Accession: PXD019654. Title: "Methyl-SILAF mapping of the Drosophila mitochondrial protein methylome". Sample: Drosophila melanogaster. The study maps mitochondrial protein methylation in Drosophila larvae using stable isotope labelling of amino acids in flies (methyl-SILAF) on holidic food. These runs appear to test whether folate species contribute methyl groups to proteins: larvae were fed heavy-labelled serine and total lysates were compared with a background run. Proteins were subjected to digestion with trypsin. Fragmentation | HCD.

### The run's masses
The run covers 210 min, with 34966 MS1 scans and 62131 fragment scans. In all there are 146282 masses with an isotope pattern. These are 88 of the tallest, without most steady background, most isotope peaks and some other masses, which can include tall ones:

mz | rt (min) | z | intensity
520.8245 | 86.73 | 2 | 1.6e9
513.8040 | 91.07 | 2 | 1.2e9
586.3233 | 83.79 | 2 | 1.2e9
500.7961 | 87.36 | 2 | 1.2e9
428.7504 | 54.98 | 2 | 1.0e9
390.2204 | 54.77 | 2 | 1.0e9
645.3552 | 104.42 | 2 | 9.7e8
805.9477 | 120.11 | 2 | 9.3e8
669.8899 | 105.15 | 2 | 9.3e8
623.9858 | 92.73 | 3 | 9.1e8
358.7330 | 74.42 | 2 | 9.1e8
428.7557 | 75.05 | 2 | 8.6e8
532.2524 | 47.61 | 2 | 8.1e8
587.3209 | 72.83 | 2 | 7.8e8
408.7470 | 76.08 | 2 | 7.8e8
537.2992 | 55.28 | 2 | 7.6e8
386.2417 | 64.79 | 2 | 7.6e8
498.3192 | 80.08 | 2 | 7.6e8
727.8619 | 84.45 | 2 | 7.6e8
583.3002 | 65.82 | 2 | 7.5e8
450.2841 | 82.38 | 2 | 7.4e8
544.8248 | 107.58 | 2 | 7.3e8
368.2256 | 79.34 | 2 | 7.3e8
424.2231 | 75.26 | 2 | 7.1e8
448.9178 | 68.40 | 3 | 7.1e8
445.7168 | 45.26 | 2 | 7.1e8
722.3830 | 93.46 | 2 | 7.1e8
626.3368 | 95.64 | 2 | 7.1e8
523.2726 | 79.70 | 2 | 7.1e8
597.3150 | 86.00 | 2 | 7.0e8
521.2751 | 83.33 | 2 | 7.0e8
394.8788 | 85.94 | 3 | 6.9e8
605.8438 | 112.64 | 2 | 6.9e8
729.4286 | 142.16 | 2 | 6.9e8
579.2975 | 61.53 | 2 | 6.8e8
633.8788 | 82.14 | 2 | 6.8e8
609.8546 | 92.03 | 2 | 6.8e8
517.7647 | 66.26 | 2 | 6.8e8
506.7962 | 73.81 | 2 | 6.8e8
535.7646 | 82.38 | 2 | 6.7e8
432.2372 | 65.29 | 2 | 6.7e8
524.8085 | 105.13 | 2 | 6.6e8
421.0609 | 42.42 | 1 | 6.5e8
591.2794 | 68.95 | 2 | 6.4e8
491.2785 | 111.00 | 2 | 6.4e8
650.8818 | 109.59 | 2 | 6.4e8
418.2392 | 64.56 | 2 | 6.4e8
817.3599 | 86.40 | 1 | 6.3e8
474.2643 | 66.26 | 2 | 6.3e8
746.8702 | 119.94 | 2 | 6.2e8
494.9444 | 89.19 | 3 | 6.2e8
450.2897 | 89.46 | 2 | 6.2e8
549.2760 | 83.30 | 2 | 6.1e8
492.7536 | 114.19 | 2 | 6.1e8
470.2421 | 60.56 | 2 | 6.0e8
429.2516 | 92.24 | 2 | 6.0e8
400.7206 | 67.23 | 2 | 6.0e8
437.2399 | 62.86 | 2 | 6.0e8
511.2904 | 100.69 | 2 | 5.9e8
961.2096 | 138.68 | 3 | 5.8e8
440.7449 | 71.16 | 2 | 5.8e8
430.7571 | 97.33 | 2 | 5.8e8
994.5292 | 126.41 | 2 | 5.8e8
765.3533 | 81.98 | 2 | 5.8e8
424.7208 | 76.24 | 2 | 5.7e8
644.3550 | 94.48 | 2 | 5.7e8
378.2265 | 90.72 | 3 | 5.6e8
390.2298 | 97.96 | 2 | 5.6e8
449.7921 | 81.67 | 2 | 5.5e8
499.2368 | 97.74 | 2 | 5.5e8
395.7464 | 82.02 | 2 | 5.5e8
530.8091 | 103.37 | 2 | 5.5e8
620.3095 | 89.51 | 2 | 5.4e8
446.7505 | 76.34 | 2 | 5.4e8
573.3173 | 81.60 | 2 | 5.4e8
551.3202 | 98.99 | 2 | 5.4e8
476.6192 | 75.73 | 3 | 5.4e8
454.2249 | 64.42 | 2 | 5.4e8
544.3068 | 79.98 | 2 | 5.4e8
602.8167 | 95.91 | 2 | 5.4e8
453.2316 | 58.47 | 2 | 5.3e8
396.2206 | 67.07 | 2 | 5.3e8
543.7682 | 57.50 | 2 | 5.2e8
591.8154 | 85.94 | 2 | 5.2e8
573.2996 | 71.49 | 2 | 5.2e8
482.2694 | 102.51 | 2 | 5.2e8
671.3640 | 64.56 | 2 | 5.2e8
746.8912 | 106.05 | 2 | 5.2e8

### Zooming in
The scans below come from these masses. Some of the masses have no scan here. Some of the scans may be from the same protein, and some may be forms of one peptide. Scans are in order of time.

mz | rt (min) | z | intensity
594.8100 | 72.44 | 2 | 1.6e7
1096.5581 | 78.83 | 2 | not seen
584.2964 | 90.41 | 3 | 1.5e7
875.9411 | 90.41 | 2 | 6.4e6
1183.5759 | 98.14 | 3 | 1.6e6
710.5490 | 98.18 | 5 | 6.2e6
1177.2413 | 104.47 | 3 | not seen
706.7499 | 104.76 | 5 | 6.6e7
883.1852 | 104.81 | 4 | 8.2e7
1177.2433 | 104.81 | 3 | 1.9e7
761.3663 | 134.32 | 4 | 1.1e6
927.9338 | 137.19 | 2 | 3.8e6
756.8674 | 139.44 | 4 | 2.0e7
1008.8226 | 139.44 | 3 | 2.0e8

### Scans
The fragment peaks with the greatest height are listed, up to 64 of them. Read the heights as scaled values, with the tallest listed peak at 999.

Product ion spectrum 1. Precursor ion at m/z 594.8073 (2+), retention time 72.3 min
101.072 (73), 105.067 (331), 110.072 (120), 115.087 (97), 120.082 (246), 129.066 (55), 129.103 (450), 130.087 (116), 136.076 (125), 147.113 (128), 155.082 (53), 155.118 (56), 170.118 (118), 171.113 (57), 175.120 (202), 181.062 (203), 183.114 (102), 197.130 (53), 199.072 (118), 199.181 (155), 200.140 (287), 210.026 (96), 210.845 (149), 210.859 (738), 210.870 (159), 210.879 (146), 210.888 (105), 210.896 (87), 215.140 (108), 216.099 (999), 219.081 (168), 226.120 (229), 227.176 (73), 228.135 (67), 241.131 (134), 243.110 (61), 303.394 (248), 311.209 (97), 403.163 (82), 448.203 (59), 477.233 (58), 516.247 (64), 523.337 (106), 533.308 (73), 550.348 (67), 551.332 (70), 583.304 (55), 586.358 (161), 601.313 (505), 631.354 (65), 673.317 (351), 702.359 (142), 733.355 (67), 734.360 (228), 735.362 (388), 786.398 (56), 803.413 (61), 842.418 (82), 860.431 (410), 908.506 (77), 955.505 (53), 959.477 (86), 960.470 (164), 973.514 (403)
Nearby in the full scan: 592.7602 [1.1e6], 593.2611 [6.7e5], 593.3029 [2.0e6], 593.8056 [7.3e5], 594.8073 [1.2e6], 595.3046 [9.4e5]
Fragment matches: 147.113 y1 | 601.313 y6 | 702.359 y7 | 803.413 y8 | 860.431 y9 | 973.514 y10 | 216.099 b2 | 129.103 y1-H2O | 130.087 y1-NH3 | 842.418 y9-H2O | 955.505 y10-H2O | 199.072 b2-NH3 | 101.072 immonium Q
What it could be:
1. SQIGTTPGWGGK | 0.99
Protein: Glutamate dehydrogenase, mitochondrial (Gdh, P54385)

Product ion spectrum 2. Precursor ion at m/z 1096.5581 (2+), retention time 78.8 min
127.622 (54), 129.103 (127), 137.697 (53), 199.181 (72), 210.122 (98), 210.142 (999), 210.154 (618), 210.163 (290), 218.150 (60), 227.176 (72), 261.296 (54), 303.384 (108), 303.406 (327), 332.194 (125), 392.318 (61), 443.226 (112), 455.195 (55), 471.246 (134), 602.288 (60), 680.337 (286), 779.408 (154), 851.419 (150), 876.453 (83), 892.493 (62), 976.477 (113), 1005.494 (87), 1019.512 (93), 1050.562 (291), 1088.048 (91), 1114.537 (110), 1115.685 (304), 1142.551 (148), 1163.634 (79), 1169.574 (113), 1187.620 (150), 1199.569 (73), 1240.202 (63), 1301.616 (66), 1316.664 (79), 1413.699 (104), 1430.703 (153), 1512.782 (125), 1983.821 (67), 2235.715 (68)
Fragment matches: 218.150 y2 | 332.194 y3 | 680.337 y6 | 779.408 y7 | 892.493 y8 | 1050.562 y10 | 1187.620 y11 | 1316.664 y12 | 1430.703 y13 | 227.176 b2 | 471.246 b4 | 876.453 b7 | 1005.494 b8 | 1142.551 b9 | 1199.569 b10 | 1413.699 b12 | 1512.782 b13 | 129.103 y1-H2O | 443.226 y4-NH3 | 199.181 a2 | 1088.048 p-NH3++
What it could be:
1. LLEDYKNEHGTIVGYQNAK | 0.99
Protein: Glutamate dehydrogenase, mitochondrial (Gdh, P54385)

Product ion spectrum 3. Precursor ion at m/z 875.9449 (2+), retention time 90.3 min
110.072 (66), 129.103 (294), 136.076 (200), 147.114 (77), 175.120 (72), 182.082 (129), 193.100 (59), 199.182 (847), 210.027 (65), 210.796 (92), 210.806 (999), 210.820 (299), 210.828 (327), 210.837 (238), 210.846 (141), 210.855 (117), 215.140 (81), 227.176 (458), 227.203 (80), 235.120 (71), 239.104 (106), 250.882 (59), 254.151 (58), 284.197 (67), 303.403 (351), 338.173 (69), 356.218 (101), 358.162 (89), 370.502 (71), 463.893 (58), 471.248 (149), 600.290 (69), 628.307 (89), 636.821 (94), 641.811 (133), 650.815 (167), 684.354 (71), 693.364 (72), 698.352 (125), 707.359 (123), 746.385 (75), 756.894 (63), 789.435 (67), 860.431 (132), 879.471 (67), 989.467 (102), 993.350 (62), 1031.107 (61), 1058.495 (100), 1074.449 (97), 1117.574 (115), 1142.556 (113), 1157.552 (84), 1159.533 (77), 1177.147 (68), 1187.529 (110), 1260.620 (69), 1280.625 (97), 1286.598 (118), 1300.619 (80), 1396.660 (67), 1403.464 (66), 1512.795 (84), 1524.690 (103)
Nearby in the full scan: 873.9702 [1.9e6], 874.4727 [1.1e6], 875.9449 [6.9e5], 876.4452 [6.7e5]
Relative to scan 2, this peptide measures about 441.23 Da lighter. Shared peaks include scan 2's b2, b4, b9 and b13. Shifted by that mass: that scan's y6 to 239.104 (y2 here), y7 to 338.173 (y3 here), y11 to 746.385 (y7 here), y13 to 989.467 (y9 here).
Fragment matches: 182.082 y1 | 239.104 y2 | 338.173 y3 | 746.385 y7 | 989.467 y9 | 1117.574 y10 | 1280.625 y11 | 1524.690 y13 | 227.176 b2 | 356.218 b3 | 471.248 b4 | 1142.556 b9 | 600.290 b10++ | 1300.619 b11 | 650.815 b11++ | 707.359 b12++ | 1512.795 b13 | 756.894 b13++ | 641.811 b11-H2O++ | 698.352 b12-H2O++ | 199.182 a2 | 215.140 int TI | 358.162 int LED | 110.072 immonium H | 136.076 immonium Y
What it could be:
1. LLEDYKNEHGTIVGY | 0.98
Protein: Glutamate dehydrogenase, mitochondrial (Gdh, P54385)

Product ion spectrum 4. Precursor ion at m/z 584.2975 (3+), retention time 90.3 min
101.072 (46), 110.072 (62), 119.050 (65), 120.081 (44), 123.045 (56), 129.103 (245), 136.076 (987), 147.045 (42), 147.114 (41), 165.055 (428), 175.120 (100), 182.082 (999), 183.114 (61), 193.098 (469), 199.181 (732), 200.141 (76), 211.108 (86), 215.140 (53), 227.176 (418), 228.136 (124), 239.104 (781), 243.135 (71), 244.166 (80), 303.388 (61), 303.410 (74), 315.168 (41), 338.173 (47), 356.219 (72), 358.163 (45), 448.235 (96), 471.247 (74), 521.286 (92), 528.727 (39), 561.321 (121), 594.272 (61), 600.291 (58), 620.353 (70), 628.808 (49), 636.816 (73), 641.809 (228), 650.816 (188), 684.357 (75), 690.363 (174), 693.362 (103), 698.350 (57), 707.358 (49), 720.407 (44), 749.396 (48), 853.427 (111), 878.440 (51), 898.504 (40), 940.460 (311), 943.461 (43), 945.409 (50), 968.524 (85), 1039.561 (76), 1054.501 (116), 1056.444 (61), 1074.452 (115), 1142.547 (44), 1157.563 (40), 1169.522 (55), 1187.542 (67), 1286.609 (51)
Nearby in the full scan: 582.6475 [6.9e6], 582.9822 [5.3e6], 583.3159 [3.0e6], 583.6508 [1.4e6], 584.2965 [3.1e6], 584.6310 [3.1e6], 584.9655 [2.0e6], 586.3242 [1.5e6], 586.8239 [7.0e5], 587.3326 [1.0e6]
The same neutral mass as scan 3, at another charge and at about the same time. Shared peaks include scan 3's b4, b9, b10++, b11++, b12++, y1, y2 and y3.
Fragment matches: 182.082 y1 | 239.104 y2 | 338.173 y3 | 227.176 b2 | 356.219 b3 | 471.247 b4 | 1142.547 b9 | 600.291 b10++ | 650.816 b11++ | 707.358 b12++ | 641.809 b11-H2O++ | 698.350 b12-H2O++ | 199.181 a2 | 215.140 int TI | 243.135 int LE | 358.163 int LED | 110.072 immonium H | 136.076 immonium Y
What it could be:
1. LLEDYKNEHGTIVGY | 0.99
Protein: Glutamate dehydrogenase, mitochondrial (Gdh, P54385)

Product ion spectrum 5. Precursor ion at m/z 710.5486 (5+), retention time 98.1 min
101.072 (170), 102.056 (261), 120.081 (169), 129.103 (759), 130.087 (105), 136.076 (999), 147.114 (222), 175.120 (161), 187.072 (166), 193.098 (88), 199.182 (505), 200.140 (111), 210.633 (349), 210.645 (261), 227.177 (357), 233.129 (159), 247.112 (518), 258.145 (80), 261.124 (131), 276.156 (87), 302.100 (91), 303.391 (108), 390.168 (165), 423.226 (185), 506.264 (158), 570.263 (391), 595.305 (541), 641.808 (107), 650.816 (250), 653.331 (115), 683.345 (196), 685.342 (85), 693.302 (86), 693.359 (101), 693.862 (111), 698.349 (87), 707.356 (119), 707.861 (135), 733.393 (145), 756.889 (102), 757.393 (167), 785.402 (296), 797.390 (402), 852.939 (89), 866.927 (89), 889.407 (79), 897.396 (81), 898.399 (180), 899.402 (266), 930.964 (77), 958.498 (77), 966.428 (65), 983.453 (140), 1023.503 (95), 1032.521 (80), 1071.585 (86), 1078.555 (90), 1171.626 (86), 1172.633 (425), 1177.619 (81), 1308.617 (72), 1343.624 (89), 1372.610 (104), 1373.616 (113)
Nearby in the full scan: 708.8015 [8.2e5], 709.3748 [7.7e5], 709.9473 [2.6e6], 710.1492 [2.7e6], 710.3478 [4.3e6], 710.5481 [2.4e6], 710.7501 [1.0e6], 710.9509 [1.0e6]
Fragment matches: 147.114 y1 | 276.156 y2 | 423.226 y3 | 570.263 y4 | 683.345 y5 | 797.390 y6 | 983.453 y8 | 1372.610 y11 | 227.177 b2 | 650.816 b11++ | 707.356 b12++ | 756.889 b13++ | 785.402 b14++ | 866.927 b15++ | 930.964 b16++ | 1023.503 b18++ | 129.103 y1-H2O | 130.087 y1-NH3 | 258.145 y2-H2O | 506.264 y4-CH4SO | 733.393 y6-CH4SO | 966.428 y8-NH3 | 1308.617 y11-CH4SO | 641.808 b11-H2O++ | 698.349 b12-H2O++ | 1078.555 b19-H2O++ | 199.182 a2 | 187.072 int EG | 200.140 int AK | 233.129 int PY-CO | 261.124 int PY | 390.168 int PYE | 101.072 immonium Q | 102.056 immonium E | 120.081 immonium F | 136.076 immonium Y | 707.861 b12++ M+1 | 757.393 b13++ M+1 | 1373.616 y11 M+1
What it could be:
1. LLEDYKNEHGTIVGYQNAKPYEGENLM(ox)FEK at M+3 | 0.98
Protein: Glutamate dehydrogenase, mitochondrial (Gdh, P54385)

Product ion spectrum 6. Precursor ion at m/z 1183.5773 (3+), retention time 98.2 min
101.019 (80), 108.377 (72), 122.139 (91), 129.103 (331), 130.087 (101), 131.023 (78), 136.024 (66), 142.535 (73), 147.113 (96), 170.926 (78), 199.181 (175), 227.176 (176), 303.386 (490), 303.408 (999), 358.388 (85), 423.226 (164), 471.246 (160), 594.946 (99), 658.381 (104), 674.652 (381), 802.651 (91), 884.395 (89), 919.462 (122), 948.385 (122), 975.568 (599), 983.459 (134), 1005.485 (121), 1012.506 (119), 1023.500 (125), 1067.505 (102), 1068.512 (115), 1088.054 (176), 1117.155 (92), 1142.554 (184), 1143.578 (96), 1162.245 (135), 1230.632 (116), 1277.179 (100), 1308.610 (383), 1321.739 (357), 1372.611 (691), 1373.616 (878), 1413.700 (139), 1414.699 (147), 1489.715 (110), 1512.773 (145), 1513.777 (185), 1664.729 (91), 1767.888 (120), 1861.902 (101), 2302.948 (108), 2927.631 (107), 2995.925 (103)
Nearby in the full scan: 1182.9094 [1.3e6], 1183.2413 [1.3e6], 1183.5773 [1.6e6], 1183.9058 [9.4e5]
Fragment matches: 147.113 y1 | 423.226 y3 | 983.459 y8 | 1372.611 y11 | 227.176 b2 | 471.246 b4 | 1005.485 b8 | 1142.554 b9 | 1413.700 b12 | 1512.773 b13 | 1023.500 b18++ | 129.103 y1-H2O | 130.087 y1-NH3 | 1308.610 y11-CH4SO | 199.181 a2 | 1373.616 y11 M+1 | 1414.699 b12 M+1 | 1513.777 b13 M+1
What it could be:
1. LLEDYKNEHGTIVGYQNAKPYEGENLM(ox)FEK at M+3 | 0.85
Protein: Glutamate dehydrogenase, mitochondrial (Gdh, P54385)

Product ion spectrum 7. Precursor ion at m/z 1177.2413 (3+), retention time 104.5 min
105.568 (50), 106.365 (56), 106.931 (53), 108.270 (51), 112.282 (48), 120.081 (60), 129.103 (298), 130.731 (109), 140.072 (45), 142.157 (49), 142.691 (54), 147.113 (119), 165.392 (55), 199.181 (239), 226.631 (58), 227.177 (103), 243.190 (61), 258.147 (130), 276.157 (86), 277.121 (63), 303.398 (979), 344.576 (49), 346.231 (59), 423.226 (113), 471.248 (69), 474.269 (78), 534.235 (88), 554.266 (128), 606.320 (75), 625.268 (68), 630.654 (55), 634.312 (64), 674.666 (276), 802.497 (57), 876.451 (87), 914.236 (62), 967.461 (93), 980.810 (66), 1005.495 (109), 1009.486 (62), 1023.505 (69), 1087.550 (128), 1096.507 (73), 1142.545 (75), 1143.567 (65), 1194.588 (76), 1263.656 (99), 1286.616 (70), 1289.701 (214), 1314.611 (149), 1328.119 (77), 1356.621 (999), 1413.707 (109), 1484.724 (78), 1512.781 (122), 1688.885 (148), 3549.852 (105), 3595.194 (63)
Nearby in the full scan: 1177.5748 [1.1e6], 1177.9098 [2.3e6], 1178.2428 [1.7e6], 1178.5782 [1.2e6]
Relative to scan 2, the neutral mass is about 1337.60 Da heavier. The peaks in common include that scan's b2, b4, b7, b8, b9, b12 and b13.
Fragment matches: 147.113 y1 | 276.157 y2 | 423.226 y3 | 554.266 y4 | 967.461 y8 | 1096.507 y9 | 1356.621 y11 | 1484.724 y12 | 1194.588 y21++ | 227.177 b2 | 471.248 b4 | 634.312 b5 | 876.451 b7 | 1005.495 b8 | 1142.545 b9 | 1413.707 b12 | 1512.781 b13 | 1023.505 b18++ | 1087.550 b19++ | 129.103 y1-H2O | 258.147 y2-H2O | 199.181 a2 | 606.320 a5 | 277.121 int FE | 120.081 immonium F
What it could be:
1. LLEDYKNEHGTIVGYQNAKPYEGENLMFEK | 0.99
Protein: Glutamate dehydrogenase, mitochondrial (Gdh, P54385)

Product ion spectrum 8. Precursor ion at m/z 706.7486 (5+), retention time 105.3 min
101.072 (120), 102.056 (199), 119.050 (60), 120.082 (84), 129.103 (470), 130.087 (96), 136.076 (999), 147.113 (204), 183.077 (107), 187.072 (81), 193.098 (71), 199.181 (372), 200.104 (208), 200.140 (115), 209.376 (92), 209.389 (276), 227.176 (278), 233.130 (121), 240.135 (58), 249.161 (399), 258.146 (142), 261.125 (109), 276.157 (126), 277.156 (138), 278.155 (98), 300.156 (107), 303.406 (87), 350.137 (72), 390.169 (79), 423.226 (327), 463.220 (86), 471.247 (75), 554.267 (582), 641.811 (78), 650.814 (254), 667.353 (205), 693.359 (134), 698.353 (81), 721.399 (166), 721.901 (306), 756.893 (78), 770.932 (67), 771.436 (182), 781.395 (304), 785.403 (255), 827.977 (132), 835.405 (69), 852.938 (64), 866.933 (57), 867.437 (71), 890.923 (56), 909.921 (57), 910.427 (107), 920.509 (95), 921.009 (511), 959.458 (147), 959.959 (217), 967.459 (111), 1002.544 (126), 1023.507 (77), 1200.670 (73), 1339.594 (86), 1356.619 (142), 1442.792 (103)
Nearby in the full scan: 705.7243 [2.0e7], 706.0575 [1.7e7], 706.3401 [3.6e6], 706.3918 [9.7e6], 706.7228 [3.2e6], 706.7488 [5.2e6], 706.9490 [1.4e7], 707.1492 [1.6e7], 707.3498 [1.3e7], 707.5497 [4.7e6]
Same neutral mass as scan 7, at another charge. Shared peaks include scan 7's b4, b18++, y1, y2, y3, y4, y8 and y11.
Fragment matches: 147.113 y1 | 276.157 y2 | 423.226 y3 | 554.267 y4 | 667.353 y5 | 781.395 y6 | 967.459 y8 | 1356.619 y11 | 835.405 y14++ | 227.176 b2 | 471.247 b4 | 650.814 b11++ | 756.893 b13++ | 785.403 b14++ | 866.933 b15++ | 1023.507 b18++ | 129.103 y1-H2O | 130.087 y1-NH3 | 258.146 y2-H2O | 1339.594 y11-NH3 | 890.923 y15-NH3++ | 641.811 b11-H2O++ | 698.353 b12-H2O++ | 199.181 a2 | 187.072 int EG | 200.140 int AK | 233.130 int PY-CO | 261.125 int PY | 350.137 int YEG | 390.169 int PYE | 101.072 immonium Q | 102.056 immonium E | 120.082 immonium F | 136.076 immonium Y | 867.437 b15++ M+1
What it could be:
1. LLEDYKNEHGTIVGYQNAKPYEGENLMFEK | 0.99
Protein: Glutamate dehydrogenase, mitochondrial (Gdh, P54385)

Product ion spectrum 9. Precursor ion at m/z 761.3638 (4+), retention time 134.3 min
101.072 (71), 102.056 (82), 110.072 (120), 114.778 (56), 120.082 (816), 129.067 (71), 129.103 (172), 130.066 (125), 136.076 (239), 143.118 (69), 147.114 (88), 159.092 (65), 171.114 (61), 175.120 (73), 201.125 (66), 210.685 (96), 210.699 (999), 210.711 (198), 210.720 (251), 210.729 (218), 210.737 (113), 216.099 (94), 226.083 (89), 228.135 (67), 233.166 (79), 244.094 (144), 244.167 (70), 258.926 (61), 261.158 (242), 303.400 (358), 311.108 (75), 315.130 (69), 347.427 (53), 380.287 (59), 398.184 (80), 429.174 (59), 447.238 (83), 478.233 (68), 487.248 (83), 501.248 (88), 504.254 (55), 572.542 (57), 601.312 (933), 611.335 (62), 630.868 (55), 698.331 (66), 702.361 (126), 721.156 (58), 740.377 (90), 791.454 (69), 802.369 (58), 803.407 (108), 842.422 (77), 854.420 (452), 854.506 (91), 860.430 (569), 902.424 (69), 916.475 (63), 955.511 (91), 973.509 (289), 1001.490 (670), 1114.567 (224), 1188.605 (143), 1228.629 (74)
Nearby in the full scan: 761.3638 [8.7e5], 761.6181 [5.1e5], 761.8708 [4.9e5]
Fragment matches: 147.114 y1 | 261.158 y3 | 447.238 y4 | 504.254 y5 | 601.312 y6 | 702.361 y7 | 803.407 y8 | 860.430 y9 | 973.509 y10 | 1188.605 y12 | 611.335 b6 | 740.377 b7 | 854.420 b8 | 1001.490 b9 | 501.248 b9++ | 1114.567 b10 | 1228.629 b11 | 842.422 y9-H2O | 955.511 y10-H2O | 129.103 a2 | 143.118 int GL-CO | 171.114 int GL | 216.099 int SQ | 226.083 int EN-H2O | 228.135 int IN | 244.094 int EN | 311.108 int YM(ox) | 315.130 int NEA | 398.184 int PGWG | 101.072 immonium Q | 102.056 immonium E | 110.072 immonium H | 120.082 immonium F | 136.076 immonium Y | 159.092 immonium W
What it could be:
1. GVFHGLENFINEAN(deam)YM(ox)SQIGTTPGWGGK at M+1 | 0.55
2. GVFHGLENFINEANYM(ox)SQIGTTPGWGGK at M+2 | 0.15
3. GVFHGLENFIN(deam)EANYM(ox)SQIGTTPGWGGK at M+1 | 0.15
Either deamidation, or the instrument picked a heavier isotope.
Protein: Glutamate dehydrogenase, mitochondrial (Gdh, P54385)

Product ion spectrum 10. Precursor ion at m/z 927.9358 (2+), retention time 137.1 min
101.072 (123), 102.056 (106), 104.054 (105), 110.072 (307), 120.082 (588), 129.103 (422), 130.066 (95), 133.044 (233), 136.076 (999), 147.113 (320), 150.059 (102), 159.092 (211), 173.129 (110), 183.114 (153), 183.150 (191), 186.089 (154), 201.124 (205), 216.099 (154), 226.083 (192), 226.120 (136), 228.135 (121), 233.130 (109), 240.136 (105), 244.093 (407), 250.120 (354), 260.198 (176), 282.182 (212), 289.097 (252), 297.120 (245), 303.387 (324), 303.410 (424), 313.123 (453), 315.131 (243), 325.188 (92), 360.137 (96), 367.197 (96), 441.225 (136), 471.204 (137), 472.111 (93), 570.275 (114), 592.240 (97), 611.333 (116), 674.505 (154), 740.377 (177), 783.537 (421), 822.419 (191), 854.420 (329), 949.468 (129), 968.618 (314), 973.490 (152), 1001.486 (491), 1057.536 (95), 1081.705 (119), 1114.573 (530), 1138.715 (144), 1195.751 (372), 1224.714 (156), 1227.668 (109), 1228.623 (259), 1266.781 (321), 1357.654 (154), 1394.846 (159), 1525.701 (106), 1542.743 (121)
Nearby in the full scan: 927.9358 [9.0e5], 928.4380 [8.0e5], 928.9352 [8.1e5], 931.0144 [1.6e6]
Fragment matches: 150.059 y1 | 313.123 y2 | 441.225 b4 | 611.333 b6 | 740.377 b7 | 854.420 b8 | 1001.486 b9 | 1114.573 b10 | 1228.623 b11 | 1357.654 b12 | 1542.743 b14 | 129.103 a2 | 973.490 a9 | 297.120 int NEA-H2O | 315.131 int NEA | 102.056 immonium E | 104.054 immonium M | 110.072 immonium H | 120.082 immonium F | 136.076 immonium Y
What it could be:
1. GVFHGLENFINEANYM | 0.99
Protein: Glutamate dehydrogenase, mitochondrial (Gdh, P54385)

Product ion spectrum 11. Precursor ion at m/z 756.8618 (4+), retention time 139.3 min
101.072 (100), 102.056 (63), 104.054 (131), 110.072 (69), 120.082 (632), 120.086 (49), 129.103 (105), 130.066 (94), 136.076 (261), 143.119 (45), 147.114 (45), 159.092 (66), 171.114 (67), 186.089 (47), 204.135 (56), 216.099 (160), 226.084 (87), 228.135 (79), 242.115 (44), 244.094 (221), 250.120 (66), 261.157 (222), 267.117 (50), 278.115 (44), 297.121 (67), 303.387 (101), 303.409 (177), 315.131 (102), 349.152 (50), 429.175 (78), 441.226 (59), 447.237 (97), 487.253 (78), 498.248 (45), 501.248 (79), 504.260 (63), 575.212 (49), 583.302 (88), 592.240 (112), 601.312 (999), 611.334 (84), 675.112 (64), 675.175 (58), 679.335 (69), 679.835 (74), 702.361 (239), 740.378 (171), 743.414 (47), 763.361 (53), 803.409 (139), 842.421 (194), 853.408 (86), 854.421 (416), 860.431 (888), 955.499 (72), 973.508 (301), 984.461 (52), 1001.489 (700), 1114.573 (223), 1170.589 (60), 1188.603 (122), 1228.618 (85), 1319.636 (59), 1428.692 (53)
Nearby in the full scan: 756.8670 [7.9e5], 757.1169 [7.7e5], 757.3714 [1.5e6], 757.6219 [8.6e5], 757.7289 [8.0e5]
Relative to scan 10, this peptide measures about 1169.56 Da heavier. Shared peaks include that scan's b4, b6, b7, b8, b9, b10 and b11.
Fragment matches: 147.114 y1 | 204.135 y2 | 261.157 y3 | 447.237 y4 | 504.260 y5 | 601.312 y6 | 702.361 y7 | 803.409 y8 | 860.431 y9 | 973.508 y10 | 1188.603 y12 | 441.226 b4 | 498.248 b5 | 611.334 b6 | 740.378 b7 | 854.421 b8 | 1001.489 b9 | 501.248 b9++ | 1114.573 b10 | 1228.618 b11 | 679.335 b12++ | 1428.692 b13 | 853.408 b15++ | 842.421 y9-H2O | 955.499 y10-H2O | 1170.589 y12-H2O | 984.461 b9-NH3 | 763.361 b14-NH3++ | 129.103 a2 | 143.119 int GL-CO | 171.114 int GL | 186.089 int AN | 216.099 int SQ | 226.084 int EN-H2O | 228.135 int IN | 244.094 int EN | 250.120 int NY-CO | 278.115 int NY | 297.121 int NEA-H2O | 315.131 int NEA | 349.152 int ANY | 429.175 int NEAN | 101.072 immonium Q | 102.056 immonium E | 104.054 immonium M | 110.072 immonium H | 120.082 immonium F | 136.076 immonium Y | 159.092 immonium W | 679.835 b12++ M+1
What it could be:
1. GVFHGLENFINEANYMSQIGTTPGWGGK | 0.90
Protein: Glutamate dehydrogenase, mitochondrial (Gdh, P54385)

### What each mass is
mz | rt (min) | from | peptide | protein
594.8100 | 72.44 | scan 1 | SQIGTTPGWGGK | Gdh
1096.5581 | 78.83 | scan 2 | LLEDYKNEHGTIVGYQNAK | Gdh
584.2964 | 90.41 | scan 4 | LLEDYKNEHGTIVGY | Gdh
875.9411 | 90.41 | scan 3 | LLEDYKNEHGTIVGY | Gdh
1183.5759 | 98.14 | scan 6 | LLEDYKNEHGTIVGYQNAKPYEGENLM(ox)FEK at M+3 | Gdh
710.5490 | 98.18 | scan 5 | LLEDYKNEHGTIVGYQNAKPYEGENLM(ox)FEK at M+3 | Gdh
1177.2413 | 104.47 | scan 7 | LLEDYKNEHGTIVGYQNAKPYEGENLMFEK | Gdh
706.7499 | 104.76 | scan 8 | LLEDYKNEHGTIVGYQNAKPYEGENLMFEK | Gdh
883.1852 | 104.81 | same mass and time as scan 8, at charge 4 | LLEDYKNEHGTIVGYQNAKPYEGENLMFEK | Gdh
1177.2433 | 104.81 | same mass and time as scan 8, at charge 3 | LLEDYKNEHGTIVGYQNAKPYEGENLMFEK | Gdh
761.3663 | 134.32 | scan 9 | GVFHGLENFINEAN(deam)YM(ox)SQIGTTPGWGGK at M+1 (uncertain) | Gdh
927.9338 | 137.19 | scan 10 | GVFHGLENFINEANYM | Gdh
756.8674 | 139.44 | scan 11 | GVFHGLENFINEANYMSQIGTTPGWGGK | Gdh
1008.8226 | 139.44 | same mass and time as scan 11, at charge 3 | GVFHGLENFINEANYMSQIGTTPGWGGK | Gdh

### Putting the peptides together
- Scans 1, 2, 3, 4, 5, 6, 7, 8, 9, 10 and 11: 6 peptides of Glutamate dehydrogenase, mitochondrial (Gdh, P54385). These scans cover residues 266-293 and 338-367 of its 562 residues.